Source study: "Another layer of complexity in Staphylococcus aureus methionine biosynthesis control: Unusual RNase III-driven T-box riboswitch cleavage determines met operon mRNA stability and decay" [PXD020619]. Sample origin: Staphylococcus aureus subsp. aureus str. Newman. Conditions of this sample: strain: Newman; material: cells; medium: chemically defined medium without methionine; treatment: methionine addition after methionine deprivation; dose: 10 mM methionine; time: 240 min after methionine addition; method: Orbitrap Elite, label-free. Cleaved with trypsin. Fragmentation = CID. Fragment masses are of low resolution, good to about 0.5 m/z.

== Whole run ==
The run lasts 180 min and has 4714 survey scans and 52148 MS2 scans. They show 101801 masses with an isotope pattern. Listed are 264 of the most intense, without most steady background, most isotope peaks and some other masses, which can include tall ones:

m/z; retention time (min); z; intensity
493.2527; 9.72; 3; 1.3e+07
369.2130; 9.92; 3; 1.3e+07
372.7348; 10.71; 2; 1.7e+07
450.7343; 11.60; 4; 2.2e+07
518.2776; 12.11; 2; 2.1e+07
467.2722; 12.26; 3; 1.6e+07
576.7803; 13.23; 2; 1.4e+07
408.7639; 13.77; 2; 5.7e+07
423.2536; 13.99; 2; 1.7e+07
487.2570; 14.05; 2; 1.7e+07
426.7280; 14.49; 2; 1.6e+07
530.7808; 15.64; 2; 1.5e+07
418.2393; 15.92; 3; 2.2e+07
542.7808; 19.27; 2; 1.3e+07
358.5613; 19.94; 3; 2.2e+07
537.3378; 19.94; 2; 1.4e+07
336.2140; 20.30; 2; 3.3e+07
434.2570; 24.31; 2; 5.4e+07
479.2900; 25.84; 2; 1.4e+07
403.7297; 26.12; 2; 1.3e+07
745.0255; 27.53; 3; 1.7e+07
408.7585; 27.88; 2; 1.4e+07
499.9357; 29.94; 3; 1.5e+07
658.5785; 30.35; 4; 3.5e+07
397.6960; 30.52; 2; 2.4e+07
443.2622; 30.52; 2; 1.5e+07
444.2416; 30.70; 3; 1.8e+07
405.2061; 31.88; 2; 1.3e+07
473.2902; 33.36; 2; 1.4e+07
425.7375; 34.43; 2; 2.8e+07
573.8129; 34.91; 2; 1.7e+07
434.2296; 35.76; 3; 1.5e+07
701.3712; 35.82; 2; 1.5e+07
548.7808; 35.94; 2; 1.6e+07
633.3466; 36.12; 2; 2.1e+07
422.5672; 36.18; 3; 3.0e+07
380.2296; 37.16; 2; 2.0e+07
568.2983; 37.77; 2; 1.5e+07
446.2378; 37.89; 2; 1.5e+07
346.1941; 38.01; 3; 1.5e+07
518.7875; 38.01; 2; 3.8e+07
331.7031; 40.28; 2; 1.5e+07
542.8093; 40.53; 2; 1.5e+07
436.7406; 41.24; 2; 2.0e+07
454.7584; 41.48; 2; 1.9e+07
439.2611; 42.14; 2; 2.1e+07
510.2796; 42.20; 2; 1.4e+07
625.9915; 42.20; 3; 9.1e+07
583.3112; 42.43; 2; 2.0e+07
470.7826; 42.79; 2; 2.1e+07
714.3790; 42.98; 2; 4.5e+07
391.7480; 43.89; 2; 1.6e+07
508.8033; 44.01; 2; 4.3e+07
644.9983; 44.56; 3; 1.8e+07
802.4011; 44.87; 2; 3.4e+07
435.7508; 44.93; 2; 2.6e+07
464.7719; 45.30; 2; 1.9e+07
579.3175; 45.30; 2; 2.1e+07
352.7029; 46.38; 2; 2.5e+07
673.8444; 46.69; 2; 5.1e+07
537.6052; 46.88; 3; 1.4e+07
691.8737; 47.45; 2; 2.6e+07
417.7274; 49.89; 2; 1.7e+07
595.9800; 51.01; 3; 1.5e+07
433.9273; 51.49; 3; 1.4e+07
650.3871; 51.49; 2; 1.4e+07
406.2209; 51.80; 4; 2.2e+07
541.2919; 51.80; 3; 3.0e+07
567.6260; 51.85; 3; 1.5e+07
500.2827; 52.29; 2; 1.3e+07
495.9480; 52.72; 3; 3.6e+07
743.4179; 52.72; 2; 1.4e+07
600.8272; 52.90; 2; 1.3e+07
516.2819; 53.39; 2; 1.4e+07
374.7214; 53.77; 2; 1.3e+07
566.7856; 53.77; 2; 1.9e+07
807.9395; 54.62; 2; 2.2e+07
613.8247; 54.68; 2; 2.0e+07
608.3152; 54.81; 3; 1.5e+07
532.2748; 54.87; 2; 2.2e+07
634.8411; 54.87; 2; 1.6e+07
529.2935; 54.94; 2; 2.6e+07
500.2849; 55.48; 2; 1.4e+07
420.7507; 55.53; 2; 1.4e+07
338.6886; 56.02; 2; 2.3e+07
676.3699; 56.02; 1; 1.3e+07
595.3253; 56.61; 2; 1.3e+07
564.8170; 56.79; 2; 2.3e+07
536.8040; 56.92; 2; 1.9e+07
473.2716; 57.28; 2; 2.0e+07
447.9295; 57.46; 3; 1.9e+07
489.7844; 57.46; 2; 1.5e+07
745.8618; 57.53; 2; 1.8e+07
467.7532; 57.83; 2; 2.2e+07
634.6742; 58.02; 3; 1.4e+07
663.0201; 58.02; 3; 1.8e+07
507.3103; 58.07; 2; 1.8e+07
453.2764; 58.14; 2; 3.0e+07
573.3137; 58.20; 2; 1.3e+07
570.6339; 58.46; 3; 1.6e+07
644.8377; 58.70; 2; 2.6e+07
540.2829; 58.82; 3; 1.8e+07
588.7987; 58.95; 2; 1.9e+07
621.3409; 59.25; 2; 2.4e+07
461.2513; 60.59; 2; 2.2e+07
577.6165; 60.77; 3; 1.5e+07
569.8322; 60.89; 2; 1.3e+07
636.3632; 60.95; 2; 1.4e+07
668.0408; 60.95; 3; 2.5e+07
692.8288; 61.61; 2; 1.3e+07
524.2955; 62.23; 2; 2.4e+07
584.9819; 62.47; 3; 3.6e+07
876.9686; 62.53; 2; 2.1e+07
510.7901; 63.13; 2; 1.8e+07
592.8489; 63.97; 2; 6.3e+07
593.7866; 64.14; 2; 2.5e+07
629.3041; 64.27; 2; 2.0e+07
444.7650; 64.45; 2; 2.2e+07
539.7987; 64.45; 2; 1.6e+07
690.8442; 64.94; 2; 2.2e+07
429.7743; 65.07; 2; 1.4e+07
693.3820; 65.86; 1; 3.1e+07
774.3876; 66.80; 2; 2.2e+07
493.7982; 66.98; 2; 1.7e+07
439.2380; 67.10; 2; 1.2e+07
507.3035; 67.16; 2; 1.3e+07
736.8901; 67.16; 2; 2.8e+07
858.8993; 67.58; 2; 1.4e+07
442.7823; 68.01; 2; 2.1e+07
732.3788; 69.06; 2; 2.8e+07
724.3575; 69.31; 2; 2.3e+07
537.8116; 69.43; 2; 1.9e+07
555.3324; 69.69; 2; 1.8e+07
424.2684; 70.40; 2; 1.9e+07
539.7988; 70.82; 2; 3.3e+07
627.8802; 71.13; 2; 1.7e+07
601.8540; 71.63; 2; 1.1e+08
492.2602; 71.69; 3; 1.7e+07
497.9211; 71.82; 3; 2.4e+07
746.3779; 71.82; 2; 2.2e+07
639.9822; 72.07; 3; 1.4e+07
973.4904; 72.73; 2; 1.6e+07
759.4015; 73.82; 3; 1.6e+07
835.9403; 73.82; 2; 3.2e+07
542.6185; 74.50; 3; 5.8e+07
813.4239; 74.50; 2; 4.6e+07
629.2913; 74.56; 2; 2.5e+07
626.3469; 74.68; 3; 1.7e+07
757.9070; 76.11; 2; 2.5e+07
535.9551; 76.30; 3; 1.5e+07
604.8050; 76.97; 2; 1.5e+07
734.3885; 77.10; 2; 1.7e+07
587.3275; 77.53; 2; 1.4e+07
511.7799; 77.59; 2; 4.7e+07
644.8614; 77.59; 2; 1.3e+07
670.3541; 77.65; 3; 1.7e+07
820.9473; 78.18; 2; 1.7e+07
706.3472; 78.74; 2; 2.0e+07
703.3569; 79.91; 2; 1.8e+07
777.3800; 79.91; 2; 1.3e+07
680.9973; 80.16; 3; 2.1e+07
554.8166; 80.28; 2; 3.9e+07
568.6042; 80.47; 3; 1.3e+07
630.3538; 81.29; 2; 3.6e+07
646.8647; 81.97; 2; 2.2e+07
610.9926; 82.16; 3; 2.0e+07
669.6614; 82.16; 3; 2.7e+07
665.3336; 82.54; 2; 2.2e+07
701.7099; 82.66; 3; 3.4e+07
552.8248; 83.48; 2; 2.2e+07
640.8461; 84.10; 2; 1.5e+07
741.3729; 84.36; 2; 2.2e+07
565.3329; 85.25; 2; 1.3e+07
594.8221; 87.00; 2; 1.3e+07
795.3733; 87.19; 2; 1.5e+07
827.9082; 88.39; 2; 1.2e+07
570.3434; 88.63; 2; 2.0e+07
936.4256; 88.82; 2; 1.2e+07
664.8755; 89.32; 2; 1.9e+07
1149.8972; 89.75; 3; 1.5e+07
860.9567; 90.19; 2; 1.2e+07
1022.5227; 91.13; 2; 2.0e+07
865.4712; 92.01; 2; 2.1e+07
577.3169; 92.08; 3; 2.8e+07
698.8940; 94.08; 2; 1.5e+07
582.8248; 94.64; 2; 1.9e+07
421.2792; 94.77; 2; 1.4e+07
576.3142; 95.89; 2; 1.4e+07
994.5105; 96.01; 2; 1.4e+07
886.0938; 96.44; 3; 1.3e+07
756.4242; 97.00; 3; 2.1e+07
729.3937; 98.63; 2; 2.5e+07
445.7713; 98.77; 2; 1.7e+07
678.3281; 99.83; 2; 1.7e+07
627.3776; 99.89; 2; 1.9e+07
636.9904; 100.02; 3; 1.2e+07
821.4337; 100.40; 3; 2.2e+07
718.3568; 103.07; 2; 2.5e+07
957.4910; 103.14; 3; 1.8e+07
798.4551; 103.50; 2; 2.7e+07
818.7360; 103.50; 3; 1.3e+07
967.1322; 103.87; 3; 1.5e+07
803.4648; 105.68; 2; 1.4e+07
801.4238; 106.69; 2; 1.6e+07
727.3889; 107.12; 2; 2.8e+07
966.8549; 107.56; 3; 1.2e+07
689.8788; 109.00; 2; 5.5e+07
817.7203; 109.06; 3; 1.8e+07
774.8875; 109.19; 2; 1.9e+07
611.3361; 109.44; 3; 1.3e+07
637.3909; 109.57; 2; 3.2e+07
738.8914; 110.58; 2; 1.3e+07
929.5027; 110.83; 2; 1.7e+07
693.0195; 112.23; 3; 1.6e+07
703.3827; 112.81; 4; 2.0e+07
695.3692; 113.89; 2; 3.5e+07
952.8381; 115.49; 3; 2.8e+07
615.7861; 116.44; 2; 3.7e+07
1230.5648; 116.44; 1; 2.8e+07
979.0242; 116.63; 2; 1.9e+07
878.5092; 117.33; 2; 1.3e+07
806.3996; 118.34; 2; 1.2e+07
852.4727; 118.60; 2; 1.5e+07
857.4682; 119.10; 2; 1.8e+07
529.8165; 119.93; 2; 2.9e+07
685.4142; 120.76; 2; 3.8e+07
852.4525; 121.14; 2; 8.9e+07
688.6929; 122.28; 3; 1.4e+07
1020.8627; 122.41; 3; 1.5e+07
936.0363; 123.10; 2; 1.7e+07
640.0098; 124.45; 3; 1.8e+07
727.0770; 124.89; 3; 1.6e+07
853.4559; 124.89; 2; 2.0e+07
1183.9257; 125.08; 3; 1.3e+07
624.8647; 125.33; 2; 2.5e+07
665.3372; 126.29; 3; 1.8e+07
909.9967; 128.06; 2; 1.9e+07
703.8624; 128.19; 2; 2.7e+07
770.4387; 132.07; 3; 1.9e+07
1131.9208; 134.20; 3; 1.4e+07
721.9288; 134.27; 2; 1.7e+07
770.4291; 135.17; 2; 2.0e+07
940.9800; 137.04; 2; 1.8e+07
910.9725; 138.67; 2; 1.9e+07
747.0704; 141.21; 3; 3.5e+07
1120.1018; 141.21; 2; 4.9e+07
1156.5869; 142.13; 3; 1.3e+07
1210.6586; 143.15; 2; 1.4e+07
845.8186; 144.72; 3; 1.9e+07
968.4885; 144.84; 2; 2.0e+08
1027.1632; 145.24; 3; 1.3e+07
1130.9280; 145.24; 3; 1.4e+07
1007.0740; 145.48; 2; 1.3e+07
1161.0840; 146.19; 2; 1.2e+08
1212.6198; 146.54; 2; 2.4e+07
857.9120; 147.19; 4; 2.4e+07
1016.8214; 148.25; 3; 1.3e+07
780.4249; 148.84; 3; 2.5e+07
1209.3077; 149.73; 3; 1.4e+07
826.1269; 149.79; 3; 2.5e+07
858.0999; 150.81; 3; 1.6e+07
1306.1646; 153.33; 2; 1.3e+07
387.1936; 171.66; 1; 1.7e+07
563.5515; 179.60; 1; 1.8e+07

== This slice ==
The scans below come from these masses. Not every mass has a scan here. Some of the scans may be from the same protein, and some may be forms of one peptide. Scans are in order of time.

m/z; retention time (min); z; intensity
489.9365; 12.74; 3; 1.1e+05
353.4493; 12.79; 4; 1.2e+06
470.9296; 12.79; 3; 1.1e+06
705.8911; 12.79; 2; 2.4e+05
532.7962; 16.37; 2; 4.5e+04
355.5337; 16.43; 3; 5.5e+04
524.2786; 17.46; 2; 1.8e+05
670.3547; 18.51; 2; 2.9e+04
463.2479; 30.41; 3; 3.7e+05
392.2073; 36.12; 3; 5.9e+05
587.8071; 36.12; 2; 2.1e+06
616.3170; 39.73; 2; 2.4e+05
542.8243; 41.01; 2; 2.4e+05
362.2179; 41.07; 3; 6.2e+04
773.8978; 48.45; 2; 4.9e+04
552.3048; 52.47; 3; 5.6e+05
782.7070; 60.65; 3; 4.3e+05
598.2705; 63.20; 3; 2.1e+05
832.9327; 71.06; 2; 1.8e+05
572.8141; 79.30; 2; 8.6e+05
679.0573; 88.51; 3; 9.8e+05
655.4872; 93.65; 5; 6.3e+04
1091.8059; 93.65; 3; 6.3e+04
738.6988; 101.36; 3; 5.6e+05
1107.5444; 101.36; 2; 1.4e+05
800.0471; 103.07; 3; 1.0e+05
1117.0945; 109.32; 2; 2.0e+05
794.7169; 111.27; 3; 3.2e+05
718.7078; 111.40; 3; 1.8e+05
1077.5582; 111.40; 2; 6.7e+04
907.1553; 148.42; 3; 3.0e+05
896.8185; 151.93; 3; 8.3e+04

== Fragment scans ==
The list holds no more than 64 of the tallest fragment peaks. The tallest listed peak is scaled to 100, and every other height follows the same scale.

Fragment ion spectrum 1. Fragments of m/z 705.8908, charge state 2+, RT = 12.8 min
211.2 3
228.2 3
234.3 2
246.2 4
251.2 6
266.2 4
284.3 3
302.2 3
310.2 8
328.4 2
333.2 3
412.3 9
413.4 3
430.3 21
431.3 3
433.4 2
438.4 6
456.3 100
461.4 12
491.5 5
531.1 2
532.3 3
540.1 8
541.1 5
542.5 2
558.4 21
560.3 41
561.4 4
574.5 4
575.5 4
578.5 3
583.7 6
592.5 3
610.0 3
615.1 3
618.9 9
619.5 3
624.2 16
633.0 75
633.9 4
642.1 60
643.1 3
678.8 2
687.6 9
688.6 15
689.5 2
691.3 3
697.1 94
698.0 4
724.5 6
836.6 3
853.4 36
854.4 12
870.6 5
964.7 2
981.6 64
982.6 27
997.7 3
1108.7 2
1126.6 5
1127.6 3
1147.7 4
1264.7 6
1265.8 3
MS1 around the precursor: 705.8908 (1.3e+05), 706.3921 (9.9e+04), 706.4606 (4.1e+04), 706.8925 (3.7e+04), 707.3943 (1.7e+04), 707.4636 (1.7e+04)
Fragment ions: y2 +VK at 246.2, y3 +S at 333.2, y4 +P at 430.3, y5 +K at 558.4, y6 +E at 687.6, y8 +FY at 997.7, y9 +E at 1126.6, y10^2 +R at 642.1, b5 at 724.5, b6 +E at 853.4, b7 +K at 981.6, y2-H2O at 228.2, y4-H2O at 412.3, y9-H2O at 1108.7, b9-H2O at 1147.7, b10^2 or y10-H2O^2 at 633.0, precursor-H2O^2 at 697.1, y4 M+1 at 431.3, b6 M+1 at 854.4, b7 M+1 at 982.6, y9 M+1 at 1127.6
Best hit: KREFYEKPSVK
ID confidence: 99%

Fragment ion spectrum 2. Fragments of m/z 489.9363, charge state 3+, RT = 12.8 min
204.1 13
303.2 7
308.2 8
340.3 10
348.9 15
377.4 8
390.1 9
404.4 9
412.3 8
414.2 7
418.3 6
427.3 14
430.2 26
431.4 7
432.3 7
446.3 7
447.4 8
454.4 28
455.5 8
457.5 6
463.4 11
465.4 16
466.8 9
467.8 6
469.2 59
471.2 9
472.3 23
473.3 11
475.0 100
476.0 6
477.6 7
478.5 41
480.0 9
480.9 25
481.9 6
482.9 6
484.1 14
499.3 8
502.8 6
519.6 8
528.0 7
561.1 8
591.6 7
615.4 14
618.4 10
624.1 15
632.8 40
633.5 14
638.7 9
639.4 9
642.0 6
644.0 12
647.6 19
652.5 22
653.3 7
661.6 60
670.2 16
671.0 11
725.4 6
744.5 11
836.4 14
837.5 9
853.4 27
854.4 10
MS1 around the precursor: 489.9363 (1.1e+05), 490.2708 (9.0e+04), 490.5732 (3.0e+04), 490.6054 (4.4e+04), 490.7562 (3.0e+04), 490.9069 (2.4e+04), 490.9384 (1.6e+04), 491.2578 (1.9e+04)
Fragment ions: none
Best hit: unassigned

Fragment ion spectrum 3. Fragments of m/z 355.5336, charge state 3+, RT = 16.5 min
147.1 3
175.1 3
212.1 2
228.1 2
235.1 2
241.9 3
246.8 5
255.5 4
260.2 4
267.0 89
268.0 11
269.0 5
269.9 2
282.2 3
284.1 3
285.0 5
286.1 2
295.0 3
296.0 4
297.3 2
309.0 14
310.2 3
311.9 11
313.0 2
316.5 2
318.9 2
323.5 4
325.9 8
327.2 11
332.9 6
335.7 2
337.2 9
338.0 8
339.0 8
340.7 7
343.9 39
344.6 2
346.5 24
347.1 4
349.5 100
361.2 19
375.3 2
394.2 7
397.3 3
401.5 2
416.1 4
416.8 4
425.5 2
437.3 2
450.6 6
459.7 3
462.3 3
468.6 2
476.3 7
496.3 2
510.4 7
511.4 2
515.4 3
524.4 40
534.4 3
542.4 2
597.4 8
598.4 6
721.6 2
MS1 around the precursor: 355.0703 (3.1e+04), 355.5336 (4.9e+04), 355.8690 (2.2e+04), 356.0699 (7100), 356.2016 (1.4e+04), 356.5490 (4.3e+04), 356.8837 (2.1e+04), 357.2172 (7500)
Fragment ions: y1 +K at 147.1, y2 +I at 260.2, y3 +H at 397.3, y4 +I at 510.4, y6^2 +PN at 361.2, b3 +QSQ at 343.9, b3-NH3 at 327.2, precursor-H2O^3 at 349.5, y4 M+1 at 511.4
Best hit: QSQPNIHIK
ID confidence: 99%

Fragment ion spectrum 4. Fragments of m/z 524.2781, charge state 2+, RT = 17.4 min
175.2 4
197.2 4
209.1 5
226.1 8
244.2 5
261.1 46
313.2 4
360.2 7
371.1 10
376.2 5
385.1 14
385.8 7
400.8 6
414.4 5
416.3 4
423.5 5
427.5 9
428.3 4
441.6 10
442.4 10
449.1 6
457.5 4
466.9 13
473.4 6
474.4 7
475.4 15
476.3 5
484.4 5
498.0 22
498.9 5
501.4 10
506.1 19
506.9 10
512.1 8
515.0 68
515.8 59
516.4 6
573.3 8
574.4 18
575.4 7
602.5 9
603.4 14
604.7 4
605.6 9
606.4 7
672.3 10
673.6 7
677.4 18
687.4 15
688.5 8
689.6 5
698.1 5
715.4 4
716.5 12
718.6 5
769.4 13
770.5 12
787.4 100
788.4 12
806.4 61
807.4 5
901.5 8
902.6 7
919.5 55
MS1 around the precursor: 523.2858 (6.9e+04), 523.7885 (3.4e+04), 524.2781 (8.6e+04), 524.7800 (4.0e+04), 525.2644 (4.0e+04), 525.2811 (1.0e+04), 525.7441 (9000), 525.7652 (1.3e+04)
Fragment ions: y2 +NK at 261.1, y3 +D at 376.2, y4 +V at 475.4, y6 +AM at 677.4, y7 +E at 806.4, y8 +I at 919.5, b3 +KIE at 371.1, b4 +A at 442.4, b5 +M at 573.3, b6 +V at 672.3, b7 +D at 787.4, y2-NH3 at 244.2, b7-H2O at 769.4, precursor-H2O^2 at 515.0, y4 M+1 at 476.3, b7 M+1 at 788.4, y7 M+1 at 807.4
Best hit: KIEAMVDNK
ID confidence: 99%

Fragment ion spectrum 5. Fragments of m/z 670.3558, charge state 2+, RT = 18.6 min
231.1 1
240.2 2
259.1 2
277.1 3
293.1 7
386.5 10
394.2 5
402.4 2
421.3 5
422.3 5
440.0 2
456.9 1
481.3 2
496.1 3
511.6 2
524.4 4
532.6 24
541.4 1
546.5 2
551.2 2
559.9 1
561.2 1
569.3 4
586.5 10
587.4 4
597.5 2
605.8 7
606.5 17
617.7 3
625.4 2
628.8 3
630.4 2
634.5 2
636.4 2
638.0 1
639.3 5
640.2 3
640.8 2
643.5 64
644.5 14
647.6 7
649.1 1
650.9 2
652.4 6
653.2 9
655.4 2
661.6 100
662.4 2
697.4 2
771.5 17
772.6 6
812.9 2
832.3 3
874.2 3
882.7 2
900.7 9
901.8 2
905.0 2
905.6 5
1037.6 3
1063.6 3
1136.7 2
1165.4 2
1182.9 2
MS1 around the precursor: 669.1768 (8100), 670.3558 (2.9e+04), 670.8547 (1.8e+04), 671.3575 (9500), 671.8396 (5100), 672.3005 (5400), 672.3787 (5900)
Fragment ions: none
Best hit: unassigned

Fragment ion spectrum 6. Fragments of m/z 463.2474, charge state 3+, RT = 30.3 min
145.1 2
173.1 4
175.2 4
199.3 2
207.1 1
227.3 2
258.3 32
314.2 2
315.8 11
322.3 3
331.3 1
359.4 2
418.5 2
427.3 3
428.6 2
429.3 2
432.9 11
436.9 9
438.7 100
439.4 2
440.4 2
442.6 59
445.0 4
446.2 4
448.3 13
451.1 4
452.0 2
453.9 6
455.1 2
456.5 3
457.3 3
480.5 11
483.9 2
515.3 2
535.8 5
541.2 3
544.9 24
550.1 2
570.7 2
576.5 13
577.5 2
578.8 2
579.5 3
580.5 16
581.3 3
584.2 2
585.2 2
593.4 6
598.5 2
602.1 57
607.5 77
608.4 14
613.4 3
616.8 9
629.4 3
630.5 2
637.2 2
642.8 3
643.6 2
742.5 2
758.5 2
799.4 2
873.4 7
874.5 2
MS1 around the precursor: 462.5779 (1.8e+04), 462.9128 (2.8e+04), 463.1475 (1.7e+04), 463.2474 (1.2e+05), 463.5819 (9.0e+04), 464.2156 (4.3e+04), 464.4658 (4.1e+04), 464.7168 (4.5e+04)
Fragment ions: y1 +R at 175.2, y4^2 +ALR at 258.3, y7^2 +LED at 436.9, y8^2 +S at 480.5, y9^2 +E at 544.9, y10^2 +N at 602.1, b5 at 629.4, b6 +E at 758.5, b7 +D at 873.4, b10^2 +ALR at 607.5, y3-NH3 at 427.3, b7 M+1 at 874.5
Best hit: (+57.02)-KNESLEDALRR
ID confidence: 60%
Other possibilities: K(+57.02)NESLEDALRR - 25%

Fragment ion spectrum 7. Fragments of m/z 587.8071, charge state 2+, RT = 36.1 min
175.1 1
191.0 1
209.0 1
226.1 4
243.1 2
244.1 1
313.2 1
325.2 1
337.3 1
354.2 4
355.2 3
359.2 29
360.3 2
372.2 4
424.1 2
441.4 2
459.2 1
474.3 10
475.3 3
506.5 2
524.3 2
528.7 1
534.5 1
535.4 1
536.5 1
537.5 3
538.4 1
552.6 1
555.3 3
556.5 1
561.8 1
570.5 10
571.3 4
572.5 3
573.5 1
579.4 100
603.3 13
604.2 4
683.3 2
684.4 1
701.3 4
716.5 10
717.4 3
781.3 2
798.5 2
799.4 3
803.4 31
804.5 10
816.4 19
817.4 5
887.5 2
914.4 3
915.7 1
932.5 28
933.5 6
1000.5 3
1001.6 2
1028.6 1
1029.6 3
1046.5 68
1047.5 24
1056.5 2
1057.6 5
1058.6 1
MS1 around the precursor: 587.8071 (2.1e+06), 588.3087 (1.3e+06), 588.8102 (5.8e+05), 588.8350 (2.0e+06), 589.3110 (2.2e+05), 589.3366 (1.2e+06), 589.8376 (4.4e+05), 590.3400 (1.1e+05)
Fragment ions: y3 +ALR at 359.2, y4 +D at 474.3, y5 +E at 603.3, y6 +L at 716.5, y7 +S at 803.4, y8 +E at 932.5, y9 +N at 1046.5, b2 +KN at 243.1, b3 +E at 372.2, b6 +SLE at 701.3, b7 +D at 816.4, b9 +AL at 1000.5, y8-H2O at 914.4, y9-NH3 at 1029.6, b2-NH3 at 226.1, b3-H2O at 354.2, b5-NH3 at 555.3, b7-NH3 at 799.4, y3 M+1 at 360.3, y4 M+1 at 475.3, b5-NH3 M+1 at 556.5, y5 M+1 at 604.2, y6 M+1 at 717.4, y7 M+1 at 804.5, b7 M+1 at 817.4, y8 M+1 at 933.5, b9 M+1 at 1001.6, y9 M+1 at 1047.5
Best hit: KNESLEDALR
ID confidence: 99%

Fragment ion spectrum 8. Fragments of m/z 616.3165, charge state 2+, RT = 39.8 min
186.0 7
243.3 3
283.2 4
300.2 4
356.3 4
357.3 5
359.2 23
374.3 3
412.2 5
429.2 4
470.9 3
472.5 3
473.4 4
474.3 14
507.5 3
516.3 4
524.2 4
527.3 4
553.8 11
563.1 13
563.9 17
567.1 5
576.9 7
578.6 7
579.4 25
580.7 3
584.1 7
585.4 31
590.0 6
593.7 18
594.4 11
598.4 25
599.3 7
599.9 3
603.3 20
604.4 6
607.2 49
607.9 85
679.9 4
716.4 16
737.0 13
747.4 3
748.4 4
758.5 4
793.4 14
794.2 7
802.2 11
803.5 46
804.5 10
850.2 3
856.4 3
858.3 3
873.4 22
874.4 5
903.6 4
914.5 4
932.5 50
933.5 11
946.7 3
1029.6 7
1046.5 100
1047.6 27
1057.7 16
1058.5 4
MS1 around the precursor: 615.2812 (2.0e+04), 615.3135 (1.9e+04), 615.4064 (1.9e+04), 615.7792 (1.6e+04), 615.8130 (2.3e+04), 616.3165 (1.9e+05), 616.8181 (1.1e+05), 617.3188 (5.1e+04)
Fragment ions: y3 +ALR at 359.2, y4 +D at 474.3, y5 +E at 603.3, y6 +L at 716.4, y7 +S at 803.5, y8 +E at 932.5, y9 +N at 1046.5, b2 +K(+57.02)N at 300.2, b3 +E at 429.2, b4 +S at 516.3, b6 +LE at 758.5, b7 +D at 873.4, b9 +AL at 1057.7, y8-H2O at 914.5, b2-NH3 at 283.2, b3-NH3 at 412.2, b7-NH3 at 856.4, precursor-H2O^2 at 607.2, y5 M+1 at 604.4, y7 M+1 at 804.5, b7 M+1 at 874.4, y8 M+1 at 933.5, y9 M+1 at 1047.6, b9 M+1 at 1058.5
Best hit: K(+57.02)NESLEDALR
ID confidence: 50%
Other possibilities: (+57.02)-KNESLEDALR - 40%

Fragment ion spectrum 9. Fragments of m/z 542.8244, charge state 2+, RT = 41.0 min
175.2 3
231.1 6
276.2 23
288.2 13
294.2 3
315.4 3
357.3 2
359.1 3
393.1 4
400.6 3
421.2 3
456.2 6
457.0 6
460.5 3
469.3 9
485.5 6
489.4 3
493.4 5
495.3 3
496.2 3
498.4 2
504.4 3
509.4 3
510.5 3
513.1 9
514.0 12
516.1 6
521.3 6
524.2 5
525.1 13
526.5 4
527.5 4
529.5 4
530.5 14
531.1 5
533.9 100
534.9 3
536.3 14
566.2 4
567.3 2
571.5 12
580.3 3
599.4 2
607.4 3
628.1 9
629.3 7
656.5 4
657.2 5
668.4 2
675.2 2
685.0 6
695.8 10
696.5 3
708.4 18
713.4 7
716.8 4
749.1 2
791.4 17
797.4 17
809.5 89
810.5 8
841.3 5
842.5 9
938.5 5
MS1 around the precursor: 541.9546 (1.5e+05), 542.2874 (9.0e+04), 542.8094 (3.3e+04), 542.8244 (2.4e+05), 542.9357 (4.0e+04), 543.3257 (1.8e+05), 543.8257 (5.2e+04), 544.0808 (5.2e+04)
Fragment ions: y2 +FK at 294.2, y3 +V at 393.1, y5 +TI at 607.4, y6 +T at 708.4, y7 +T at 809.5, y8^2 +K at 469.3, b2 +FK at 276.2, b7 at 791.4, b8 +F at 938.5, y4-NH3 at 489.4, b3-H2O at 359.1, precursor-H2O^2 at 533.9, y7 M+1 at 810.5
Best hit: FKTTTIVFK
ID confidence: 85%
Other possibilities: none of these - 15%

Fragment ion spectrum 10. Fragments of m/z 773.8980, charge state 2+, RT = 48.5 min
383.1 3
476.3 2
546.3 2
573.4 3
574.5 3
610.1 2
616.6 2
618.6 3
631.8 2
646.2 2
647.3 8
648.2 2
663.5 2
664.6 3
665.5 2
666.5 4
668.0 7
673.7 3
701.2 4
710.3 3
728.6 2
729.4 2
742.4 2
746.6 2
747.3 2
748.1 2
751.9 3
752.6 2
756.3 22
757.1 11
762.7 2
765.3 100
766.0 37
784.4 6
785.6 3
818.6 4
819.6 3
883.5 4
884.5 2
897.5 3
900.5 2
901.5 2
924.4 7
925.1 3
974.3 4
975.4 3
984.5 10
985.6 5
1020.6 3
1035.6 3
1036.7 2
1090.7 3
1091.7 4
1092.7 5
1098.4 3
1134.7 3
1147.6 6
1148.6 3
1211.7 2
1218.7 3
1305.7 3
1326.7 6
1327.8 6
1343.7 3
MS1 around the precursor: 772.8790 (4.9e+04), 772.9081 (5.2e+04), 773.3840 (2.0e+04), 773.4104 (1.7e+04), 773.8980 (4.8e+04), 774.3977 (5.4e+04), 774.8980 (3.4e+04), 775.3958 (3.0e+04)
Fragment ions: y6 at 647.3, y7 +H at 784.4, y8 +I at 897.5, y9 +S at 984.5, y10 +Y at 1147.6, y11 +A at 1218.7, y12^2 +L at 666.5, b8 at 900.5, b12 at 1343.7, b5-NH3 at 546.3, b8-NH3 at 883.5, b11-NH3 at 1211.7, b12-NH3 at 1326.7, precursor-H2O^2 at 765.3, y6 M+1 at 648.2, y7 M+1 at 785.6, b8-NH3 M+1 at 884.5, y9 M+1 at 985.6, y10 M+1 at 1148.6
Best hit: QSLAYSIHSQIDGK
ID confidence: 99%

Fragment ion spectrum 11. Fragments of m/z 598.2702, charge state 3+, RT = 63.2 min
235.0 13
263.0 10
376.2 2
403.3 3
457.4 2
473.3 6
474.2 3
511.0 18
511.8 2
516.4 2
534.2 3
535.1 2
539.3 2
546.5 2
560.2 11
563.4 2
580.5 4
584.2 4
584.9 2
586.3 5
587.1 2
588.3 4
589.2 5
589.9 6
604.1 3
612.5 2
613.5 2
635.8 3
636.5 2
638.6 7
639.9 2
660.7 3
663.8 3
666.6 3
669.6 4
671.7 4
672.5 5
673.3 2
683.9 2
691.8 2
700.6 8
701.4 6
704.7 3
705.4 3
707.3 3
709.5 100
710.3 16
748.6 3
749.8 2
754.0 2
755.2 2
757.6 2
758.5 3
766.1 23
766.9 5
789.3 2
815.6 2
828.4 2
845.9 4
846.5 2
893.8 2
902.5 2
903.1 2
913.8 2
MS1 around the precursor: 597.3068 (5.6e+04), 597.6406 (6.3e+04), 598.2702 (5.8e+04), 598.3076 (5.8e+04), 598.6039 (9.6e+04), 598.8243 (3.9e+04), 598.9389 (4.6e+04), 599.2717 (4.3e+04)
Fragment ions: y11^2 at 709.5, y12^2 +L at 766.1, y12^3 at 511.0, y13^3 +F at 560.2, b2 +DF at 263.0, b3 +L at 376.2, b4 +P at 473.3, b12^2 at 758.5, a2 at 235.0, b4 M+1 at 474.2
Best hit: DFLPNHHMQYTMMK
ID confidence: 99%

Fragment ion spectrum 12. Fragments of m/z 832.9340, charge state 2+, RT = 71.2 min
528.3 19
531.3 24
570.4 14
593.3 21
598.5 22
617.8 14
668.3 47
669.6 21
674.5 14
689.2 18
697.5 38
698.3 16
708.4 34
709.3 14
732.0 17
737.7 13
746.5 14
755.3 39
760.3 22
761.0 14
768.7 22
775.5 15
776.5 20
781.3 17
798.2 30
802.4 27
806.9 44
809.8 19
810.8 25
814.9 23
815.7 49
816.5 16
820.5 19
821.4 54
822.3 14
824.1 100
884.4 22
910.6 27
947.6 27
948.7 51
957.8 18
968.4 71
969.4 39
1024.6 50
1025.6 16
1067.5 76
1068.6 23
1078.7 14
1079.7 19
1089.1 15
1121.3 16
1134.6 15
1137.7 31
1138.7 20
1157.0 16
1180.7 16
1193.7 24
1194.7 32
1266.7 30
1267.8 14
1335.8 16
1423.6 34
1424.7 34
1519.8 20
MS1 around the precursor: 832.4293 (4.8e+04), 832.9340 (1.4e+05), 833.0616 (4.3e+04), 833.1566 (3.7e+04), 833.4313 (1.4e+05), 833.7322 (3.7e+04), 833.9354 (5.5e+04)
Fragment ions: y5 at 531.3, y6 +H at 668.3, y7 +L at 781.3, y8 +E at 910.6, y9 +N at 1024.6, y10 +L at 1137.7, y11 +E at 1266.7, b4 at 528.3, b6 +LN at 755.3, b7 +E at 884.4, b9 +LH at 1134.6, precursor-H2O^2 at 824.1, y9 M+1 at 1025.6, y10 M+1 at 1138.7, y11 M+1 at 1267.8
Best hit: (+57.02)-VNQELNELHAEIAK
ID confidence: 65%
Other possibilities: none of these - 35%

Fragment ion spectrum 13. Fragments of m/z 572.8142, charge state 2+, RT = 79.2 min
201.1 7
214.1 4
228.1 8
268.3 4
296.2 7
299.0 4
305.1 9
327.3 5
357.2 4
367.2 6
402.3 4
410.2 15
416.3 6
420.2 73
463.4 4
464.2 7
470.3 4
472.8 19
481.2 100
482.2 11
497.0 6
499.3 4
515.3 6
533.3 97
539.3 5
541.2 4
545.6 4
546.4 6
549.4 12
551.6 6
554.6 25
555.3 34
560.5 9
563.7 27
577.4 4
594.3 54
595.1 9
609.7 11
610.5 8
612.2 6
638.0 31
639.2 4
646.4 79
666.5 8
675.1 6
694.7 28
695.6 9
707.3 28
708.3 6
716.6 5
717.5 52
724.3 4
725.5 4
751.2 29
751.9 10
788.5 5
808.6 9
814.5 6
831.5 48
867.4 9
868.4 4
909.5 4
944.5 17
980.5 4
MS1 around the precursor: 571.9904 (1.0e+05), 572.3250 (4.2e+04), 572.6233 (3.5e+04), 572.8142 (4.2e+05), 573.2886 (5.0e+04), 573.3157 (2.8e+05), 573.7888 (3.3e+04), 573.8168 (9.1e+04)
Fragment ions: y3 +SAK at 305.1, y4 +D at 420.2, y5 +L at 533.3, y6 +L at 646.4, y7 +A at 717.5, y8 +N at 831.5, y8^2 at 416.3, y9 +L at 944.5, y9^2 at 472.8, b5 at 499.3, b6 +L at 612.2, b7 +L at 725.5, y4-H2O at 402.3, y5-H2O at 515.3, y8-NH3 at 814.5, b3-H2O at 296.2, b4-H2O at 410.2, b5-H2O at 481.2, b6-H2O at 594.3, b7-H2O at 707.3, b9-H2O at 909.5, b10-H2O at 980.5, precursor-H2O^2 at 563.7, b6-H2O M+1 at 595.1
Best hit: EALNALLDSAK
ID confidence: 99%

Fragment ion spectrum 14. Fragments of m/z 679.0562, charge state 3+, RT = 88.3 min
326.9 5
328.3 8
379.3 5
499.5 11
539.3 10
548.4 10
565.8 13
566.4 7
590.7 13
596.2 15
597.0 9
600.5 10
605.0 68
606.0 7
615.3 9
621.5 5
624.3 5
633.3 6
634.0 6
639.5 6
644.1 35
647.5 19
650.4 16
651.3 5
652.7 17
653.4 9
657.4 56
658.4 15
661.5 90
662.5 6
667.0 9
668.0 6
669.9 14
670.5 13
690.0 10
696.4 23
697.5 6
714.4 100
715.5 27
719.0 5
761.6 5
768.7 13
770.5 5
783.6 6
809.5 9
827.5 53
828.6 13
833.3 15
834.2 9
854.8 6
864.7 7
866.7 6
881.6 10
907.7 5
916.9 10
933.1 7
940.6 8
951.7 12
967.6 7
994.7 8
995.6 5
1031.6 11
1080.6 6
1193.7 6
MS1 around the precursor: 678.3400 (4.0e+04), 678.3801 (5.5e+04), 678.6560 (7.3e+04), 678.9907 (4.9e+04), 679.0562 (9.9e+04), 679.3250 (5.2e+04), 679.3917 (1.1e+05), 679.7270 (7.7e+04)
Fragment ions: none
Best hit: unidentified

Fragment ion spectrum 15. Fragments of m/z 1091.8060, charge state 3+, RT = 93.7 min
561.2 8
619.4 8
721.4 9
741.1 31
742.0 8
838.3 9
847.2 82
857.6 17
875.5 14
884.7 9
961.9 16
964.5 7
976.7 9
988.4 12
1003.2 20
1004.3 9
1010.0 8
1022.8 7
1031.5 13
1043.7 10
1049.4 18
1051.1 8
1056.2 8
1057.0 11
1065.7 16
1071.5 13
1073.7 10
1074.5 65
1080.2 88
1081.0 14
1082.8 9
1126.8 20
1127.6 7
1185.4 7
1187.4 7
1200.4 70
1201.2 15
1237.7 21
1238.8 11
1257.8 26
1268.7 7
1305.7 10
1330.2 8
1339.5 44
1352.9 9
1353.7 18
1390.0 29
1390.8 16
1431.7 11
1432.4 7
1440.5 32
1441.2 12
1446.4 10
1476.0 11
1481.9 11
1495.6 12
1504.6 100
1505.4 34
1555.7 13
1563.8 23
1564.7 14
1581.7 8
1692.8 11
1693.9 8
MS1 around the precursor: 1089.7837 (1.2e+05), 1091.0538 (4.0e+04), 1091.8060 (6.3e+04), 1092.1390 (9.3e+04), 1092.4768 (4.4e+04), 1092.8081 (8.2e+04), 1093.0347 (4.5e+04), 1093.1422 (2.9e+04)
Fragment ions: y6 at 721.4, y7 +Y at 884.7, y10 +SEH at 1237.7, y11 +D at 1352.9, y12^2 +K at 741.1, y14 +PD at 1692.8, y14^2 at 847.2, y20^2 at 1126.8, y21^2 +F at 1200.4, y22^2 +D at 1257.8, y23^2 +Y at 1339.5, y24^2 +T at 1390.0, y25^2 +T at 1440.5, y26^2 +A at 1476.0, y27^2 +G at 1504.6, b8 at 875.5, b15 at 1581.7, b24^2 at 1305.7, y23-H2O^2 at 1330.2, b8-H2O at 857.6, b26-H2O^2 at 1446.4, b27-H2O^2 at 1481.9, y16^2 or b18^2 at 961.9, b19-H2O^2 or y17-H2O^2 at 1010.0, y10 M+1 at 1238.8, y14 M+1 at 1693.9
Best hit: EHGATTYDFGGTDNDPDKDSEHYGLWAFK
ID confidence: 99%

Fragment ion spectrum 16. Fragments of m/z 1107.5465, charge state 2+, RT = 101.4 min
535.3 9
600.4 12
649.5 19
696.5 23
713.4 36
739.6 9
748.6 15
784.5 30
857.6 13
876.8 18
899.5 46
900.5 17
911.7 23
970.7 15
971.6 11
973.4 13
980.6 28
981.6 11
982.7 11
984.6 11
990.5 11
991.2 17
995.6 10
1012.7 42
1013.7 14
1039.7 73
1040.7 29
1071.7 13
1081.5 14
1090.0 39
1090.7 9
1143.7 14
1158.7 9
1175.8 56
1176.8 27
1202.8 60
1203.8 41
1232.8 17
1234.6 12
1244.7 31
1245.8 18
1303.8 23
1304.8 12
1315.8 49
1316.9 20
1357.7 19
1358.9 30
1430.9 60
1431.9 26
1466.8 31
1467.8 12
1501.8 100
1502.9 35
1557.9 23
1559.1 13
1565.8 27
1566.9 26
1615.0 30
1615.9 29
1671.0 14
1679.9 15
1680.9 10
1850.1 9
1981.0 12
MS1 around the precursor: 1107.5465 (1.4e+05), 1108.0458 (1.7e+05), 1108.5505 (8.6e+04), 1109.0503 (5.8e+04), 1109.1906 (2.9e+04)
Fragment ions: y6 at 649.5, y7 +V at 748.6, y8 +Y at 911.7, y9 +A at 982.7, y10 +G at 1039.7, y11 +Y at 1202.8, y12 +L at 1315.8, y13 +D at 1430.9, y14 +A at 1501.8, y15 +L at 1615.0, y16^2 +H at 876.8, y18^2 +NN at 990.5, b5 at 600.4, b6 +L at 713.4, b7 +A at 784.5, b8 +D at 899.5, b9 +L at 1012.7, b10 +Y at 1175.8, b11 +G at 1232.8, b12 +A at 1303.8, b13 +Y at 1466.8, b14 +V at 1565.8, b15 +N at 1679.9, b18 +STI at 1981.0, b6-NH3 at 696.5, b9-NH3 at 995.6, b10-NH3 at 1158.7, a9 at 984.6, b8 M+1 at 900.5, b9 M+1 at 1013.7, y10 M+1 at 1040.7, b10 M+1 at 1176.8, y11 M+1 at 1203.8, b12 M+1 at 1304.8, y12 M+1 at 1316.9, y13 M+1 at 1431.9, b13 M+1 at 1467.8, y14 M+1 at 1502.9, b14 M+1 at 1566.9, y15 M+1 at 1615.9, b15 M+1 at 1680.9
Best hit: SFNNHLADLYGAYVNSTISK
ID confidence: 99%

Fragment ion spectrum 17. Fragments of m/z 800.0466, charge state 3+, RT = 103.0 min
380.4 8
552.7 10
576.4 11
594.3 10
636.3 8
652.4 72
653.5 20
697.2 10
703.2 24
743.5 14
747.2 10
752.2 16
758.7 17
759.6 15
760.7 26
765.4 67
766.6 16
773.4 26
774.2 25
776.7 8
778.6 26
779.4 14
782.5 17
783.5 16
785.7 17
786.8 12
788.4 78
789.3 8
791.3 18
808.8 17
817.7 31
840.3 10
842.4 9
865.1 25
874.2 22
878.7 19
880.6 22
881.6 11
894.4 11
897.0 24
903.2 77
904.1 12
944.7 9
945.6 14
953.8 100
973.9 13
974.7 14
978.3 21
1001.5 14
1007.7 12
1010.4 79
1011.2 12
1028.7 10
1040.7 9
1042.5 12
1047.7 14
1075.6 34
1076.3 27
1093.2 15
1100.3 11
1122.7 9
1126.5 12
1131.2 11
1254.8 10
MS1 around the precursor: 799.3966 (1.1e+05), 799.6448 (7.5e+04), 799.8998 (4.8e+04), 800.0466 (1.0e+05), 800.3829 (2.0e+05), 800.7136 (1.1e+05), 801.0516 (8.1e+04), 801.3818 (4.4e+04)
Fragment ions: y5 at 652.4, y6 +L at 765.4, y7 +L at 878.7, y8 +E at 1007.7, y9 +D at 1122.7, y15^2 at 903.2, y16^2 +T at 953.8, y16^3 at 636.3, y17^2 +I at 1010.4, y18^2 +M at 1075.6, y19^2 +T at 1126.5, b3 +M(+15.99)TM at 380.4, b5 +IT at 594.3, b9 at 1047.7, b14^2 at 817.7, b15^2 +L at 874.2, b17^2 +NS at 974.7, b5-H2O at 576.4, y5 M+1 at 653.5
Best hit: M(+15.99)TMITPIDKNDDELLNSFER
ID confidence: 75%
Other possibilities: MTM(+15.99)ITPIDKNDDELLNSFER - 25%

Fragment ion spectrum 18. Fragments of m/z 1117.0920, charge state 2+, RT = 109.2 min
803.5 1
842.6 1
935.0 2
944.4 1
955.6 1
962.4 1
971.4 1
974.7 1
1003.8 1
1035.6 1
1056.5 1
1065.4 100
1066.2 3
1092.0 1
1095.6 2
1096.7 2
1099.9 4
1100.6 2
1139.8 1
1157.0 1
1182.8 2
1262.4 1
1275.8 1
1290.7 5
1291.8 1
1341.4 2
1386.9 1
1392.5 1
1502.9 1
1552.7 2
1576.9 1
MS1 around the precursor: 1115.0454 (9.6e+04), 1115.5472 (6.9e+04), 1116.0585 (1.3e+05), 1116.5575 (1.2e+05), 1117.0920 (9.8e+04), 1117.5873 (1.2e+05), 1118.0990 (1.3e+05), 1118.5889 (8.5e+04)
Fragment ions: none
Best hit: unassigned

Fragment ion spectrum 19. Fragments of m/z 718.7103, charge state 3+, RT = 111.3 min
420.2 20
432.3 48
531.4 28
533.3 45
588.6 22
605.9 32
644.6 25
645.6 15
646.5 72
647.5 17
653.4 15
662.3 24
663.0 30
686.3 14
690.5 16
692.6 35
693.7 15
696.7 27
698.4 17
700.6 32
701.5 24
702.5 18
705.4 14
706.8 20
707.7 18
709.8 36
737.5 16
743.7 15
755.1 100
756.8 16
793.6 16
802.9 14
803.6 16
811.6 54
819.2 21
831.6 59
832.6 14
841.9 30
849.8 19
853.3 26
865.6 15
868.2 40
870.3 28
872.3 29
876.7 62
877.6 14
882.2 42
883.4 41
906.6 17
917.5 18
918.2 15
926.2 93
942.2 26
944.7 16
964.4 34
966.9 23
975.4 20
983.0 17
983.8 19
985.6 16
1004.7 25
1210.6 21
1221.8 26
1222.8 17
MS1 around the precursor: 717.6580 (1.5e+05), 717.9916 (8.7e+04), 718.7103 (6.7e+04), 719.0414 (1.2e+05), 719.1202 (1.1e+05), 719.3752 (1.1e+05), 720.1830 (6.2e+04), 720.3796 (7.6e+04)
Relative to scan 13, the neutral mass is about 1009.50 Da heavier. Recurring here: that scan's y4, y5, y6, y8 and y9.
Fragment ions: y4 at 420.2, y5 +L at 533.3, y6 +L at 646.5, y8 +NA at 831.6, y9 +L at 944.7, y14^2 at 737.5, y15^2 +Y at 819.2, y16^2 +D at 876.7, y17^2 +V at 926.2, b11 at 1210.6, b11^2 at 605.9, b12^2 +L at 662.3, b14^2 +NA at 755.1, b15^2 +L at 811.6, b16^2 +L at 868.2, b19^2 +DSA at 1004.7, b12-H2O^2 or a6 at 653.4, y6 M+1 at 647.5, y8 M+1 at 832.6
Best hit: GFVVDYSNKEALNALLDSAK
ID confidence: 99%

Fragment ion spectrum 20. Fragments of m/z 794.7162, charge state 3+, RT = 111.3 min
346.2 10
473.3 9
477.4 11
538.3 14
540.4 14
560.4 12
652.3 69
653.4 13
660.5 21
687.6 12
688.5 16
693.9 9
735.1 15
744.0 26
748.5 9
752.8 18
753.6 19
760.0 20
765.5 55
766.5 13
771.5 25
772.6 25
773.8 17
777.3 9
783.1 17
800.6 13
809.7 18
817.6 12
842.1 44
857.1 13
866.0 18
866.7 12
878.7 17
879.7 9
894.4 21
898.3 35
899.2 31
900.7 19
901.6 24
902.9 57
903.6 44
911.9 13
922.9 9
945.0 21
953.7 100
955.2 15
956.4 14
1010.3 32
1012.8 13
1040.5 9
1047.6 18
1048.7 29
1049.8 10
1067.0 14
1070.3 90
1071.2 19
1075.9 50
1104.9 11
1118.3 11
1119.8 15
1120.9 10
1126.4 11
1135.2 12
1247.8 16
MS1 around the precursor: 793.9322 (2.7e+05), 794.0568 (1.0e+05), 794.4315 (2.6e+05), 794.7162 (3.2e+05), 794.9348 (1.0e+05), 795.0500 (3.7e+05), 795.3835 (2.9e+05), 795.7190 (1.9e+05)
Fragment ions: y4 at 538.3, y5 +N at 652.3, y6 +L at 765.5, y7 +L at 878.7, y15^2 at 902.9, y16^2 +T at 953.7, y17^2 +I at 1010.3, y18^2 +M at 1075.9, y19^2 +T at 1126.4, b4 at 477.4, b12^2 at 688.5, b13^2 +E at 752.8, b14^2 +L at 809.7, b15^2 +L at 866.0, b16^2 +N at 922.9, b19^2 +SFE at 1104.9, b3-H2O at 346.2, b5-H2O at 560.4, b13-H2O^2 at 744.0, y5 M+1 at 653.4, y6 M+1 at 766.5, y7 M+1 at 879.7
Best hit: MTMITPIDKNDDELLNSFER
ID confidence: 99%

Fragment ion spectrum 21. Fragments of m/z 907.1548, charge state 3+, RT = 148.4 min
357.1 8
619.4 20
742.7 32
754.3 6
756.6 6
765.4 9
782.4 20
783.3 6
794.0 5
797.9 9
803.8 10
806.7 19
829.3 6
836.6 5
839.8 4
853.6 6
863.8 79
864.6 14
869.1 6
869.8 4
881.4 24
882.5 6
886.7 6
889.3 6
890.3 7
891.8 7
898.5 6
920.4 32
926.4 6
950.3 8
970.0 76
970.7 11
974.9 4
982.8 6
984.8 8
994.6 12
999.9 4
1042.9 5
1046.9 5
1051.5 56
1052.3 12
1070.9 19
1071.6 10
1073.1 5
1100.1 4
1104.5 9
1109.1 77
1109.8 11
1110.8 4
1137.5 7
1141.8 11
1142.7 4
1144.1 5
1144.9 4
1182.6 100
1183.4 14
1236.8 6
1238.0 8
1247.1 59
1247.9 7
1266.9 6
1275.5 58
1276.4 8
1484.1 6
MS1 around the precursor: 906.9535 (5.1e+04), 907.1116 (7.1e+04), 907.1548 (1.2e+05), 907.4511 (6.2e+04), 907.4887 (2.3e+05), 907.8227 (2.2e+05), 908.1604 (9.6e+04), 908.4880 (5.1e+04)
Fragment ions: y6 at 756.6, y12 at 1484.1, y12^2 at 742.7, y13^2 +Q at 806.7, y14^2 +N at 863.8, y15^2 +L at 920.4, y16^2 +V at 970.0, y17^2 +Y at 1051.5, y18^2 +D at 1109.1, y19^2 +F at 1182.6, y20^2 +E at 1247.1, y21^2 +G at 1275.5, b3 +(+57.02)-IGE at 357.1, b5 +FD at 619.4, b6 +Y at 782.4, b7 +V at 881.4, b8 +L at 994.6, y20-H2O^2 at 1238.0, y13-H2O^2 or y13-NH3^2 at 797.9, b6 M+1 at 783.3, b7 M+1 at 882.5
Best hit: (+57.02)-IGEFDYVLNQPLYQLIEQVKPR
ID confidence: 75%
Other possibilities: IGE(+57.02)FDYVLNQPLYQLIEQVKPR - 5%; none of these - 20%

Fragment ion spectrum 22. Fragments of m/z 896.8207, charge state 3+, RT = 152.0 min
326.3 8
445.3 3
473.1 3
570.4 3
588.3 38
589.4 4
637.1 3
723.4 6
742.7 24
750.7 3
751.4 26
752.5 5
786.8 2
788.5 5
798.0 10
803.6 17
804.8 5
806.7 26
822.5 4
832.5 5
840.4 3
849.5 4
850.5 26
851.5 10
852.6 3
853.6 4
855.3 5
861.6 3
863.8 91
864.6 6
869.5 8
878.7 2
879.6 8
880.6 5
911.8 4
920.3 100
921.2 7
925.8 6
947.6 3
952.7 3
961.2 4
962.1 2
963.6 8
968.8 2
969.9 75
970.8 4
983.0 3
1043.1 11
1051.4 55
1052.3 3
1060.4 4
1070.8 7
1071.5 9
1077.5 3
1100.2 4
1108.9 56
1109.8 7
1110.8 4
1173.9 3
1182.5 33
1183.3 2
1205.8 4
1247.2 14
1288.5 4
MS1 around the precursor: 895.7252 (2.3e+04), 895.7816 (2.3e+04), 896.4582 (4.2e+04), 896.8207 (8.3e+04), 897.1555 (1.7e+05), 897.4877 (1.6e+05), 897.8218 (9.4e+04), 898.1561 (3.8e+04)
Fragment ions: y7 at 869.5, y12^2 at 742.7, y13^2 +Q at 806.7, y14^2 +N at 863.8, y15^2 +L at 920.3, y16^2 +V at 969.9, y17^2 +Y at 1051.4, y18^2 +D at 1108.9, y19^2 +F at 1182.5, b3 +(+26.02)-IGE at 326.3, b5 +FD at 588.3, b6 +Y at 751.4, b7 +V at 850.5, b8 +L at 963.6, b7-H2O at 832.5, a4 at 445.3, a6 at 723.4, a7 at 822.5, b5 M+1 at 589.4, b6 M+1 at 752.5, b7 M+1 at 851.5
Best hit: (+26.02)-IGEFDYVLNQPLYQLIEQVKPR
ID confidence: 90%

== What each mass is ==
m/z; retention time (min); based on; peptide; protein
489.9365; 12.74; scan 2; unknown; -
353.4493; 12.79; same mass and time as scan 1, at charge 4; KREFYEKPSVK; rpsU
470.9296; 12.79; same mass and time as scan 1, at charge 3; KREFYEKPSVK; rpsU
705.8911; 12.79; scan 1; KREFYEKPSVK; rpsU
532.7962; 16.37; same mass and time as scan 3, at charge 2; QSQPNIHIK; Uncharacterized protein (A0A0H3KCG1)
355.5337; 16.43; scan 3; QSQPNIHIK; Uncharacterized protein (A0A0H3KCG1)
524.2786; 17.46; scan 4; KIEAMVDNK; Uncharacterized protein (A0A0H3KCG1)
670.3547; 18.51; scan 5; unknown; -
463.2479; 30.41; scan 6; (+57.02)-KNESLEDALRR (site uncertain); rpsU
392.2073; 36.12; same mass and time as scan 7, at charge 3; KNESLEDALR; rpsU
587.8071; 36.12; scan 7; KNESLEDALR; rpsU
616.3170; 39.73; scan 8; K(+57.02)NESLEDALR (site uncertain); rpsU
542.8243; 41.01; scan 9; FKTTTIVFK; Uncharacterized protein (A0A0H3KCG1)
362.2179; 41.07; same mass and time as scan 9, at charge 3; FKTTTIVFK; Uncharacterized protein (A0A0H3KCG1)
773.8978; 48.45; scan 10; QSLAYSIHSQIDGK; Uncharacterized protein (A0A0H3KCG1)
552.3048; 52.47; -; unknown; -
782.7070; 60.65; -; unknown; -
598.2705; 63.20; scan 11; DFLPNHHMQYTMMK; femX
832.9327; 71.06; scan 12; (+57.02)-VNQELNELHAEIAK (uncertain); femX, if the peptide is right
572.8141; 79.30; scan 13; EALNALLDSAK; femX
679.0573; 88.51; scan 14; unknown; -
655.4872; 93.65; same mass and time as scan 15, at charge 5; EHGATTYDFGGTDNDPDKDSEHYGLWAFK; femX
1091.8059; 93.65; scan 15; EHGATTYDFGGTDNDPDKDSEHYGLWAFK; femX
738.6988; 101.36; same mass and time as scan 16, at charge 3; SFNNHLADLYGAYVNSTISK; Uncharacterized protein (A0A0H3KCG1)
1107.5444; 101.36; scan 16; SFNNHLADLYGAYVNSTISK; Uncharacterized protein (A0A0H3KCG1)
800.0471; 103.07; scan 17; M(+15.99)TMITPIDKNDDELLNSFER (site uncertain); femX
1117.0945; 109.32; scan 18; unknown; -
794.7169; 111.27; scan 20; MTMITPIDKNDDELLNSFER; femX
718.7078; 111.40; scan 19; GFVVDYSNKEALNALLDSAK; femX
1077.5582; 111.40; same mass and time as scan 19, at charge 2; GFVVDYSNKEALNALLDSAK; femX
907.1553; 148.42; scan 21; (+57.02)-IGEFDYVLNQPLYQLIEQVKPR (uncertain); a variant or close relative of femX, if the peptide is right
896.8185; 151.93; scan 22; (+26.02)-IGEFDYVLNQPLYQLIEQVKPR; a variant or close relative of femX

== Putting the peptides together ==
- Scans 1, 6, 7 and 8: 3 peptides of Small ribosomal subunit protein bS21 (rpsU, A6QHB8). These scans cover residues 8-18 and 34-44 of its 58 residues.
- Scans 3, 4, 9, 10 and 16: 5 peptides of Uncharacterized protein (NWMN_1187, A0A0H3KCG1). These scans cover residues 4-12, 19-27, 59-78, 140-148 and 296-309 of its 421 residues.
- Scans 11, 13, 15, 17, 19, 20 and 22: 6 peptides of Lipid II:glycine glycyltransferase (femX, P0C1Q0) or of its close relatives. Scans 12 and 21 may belong here too.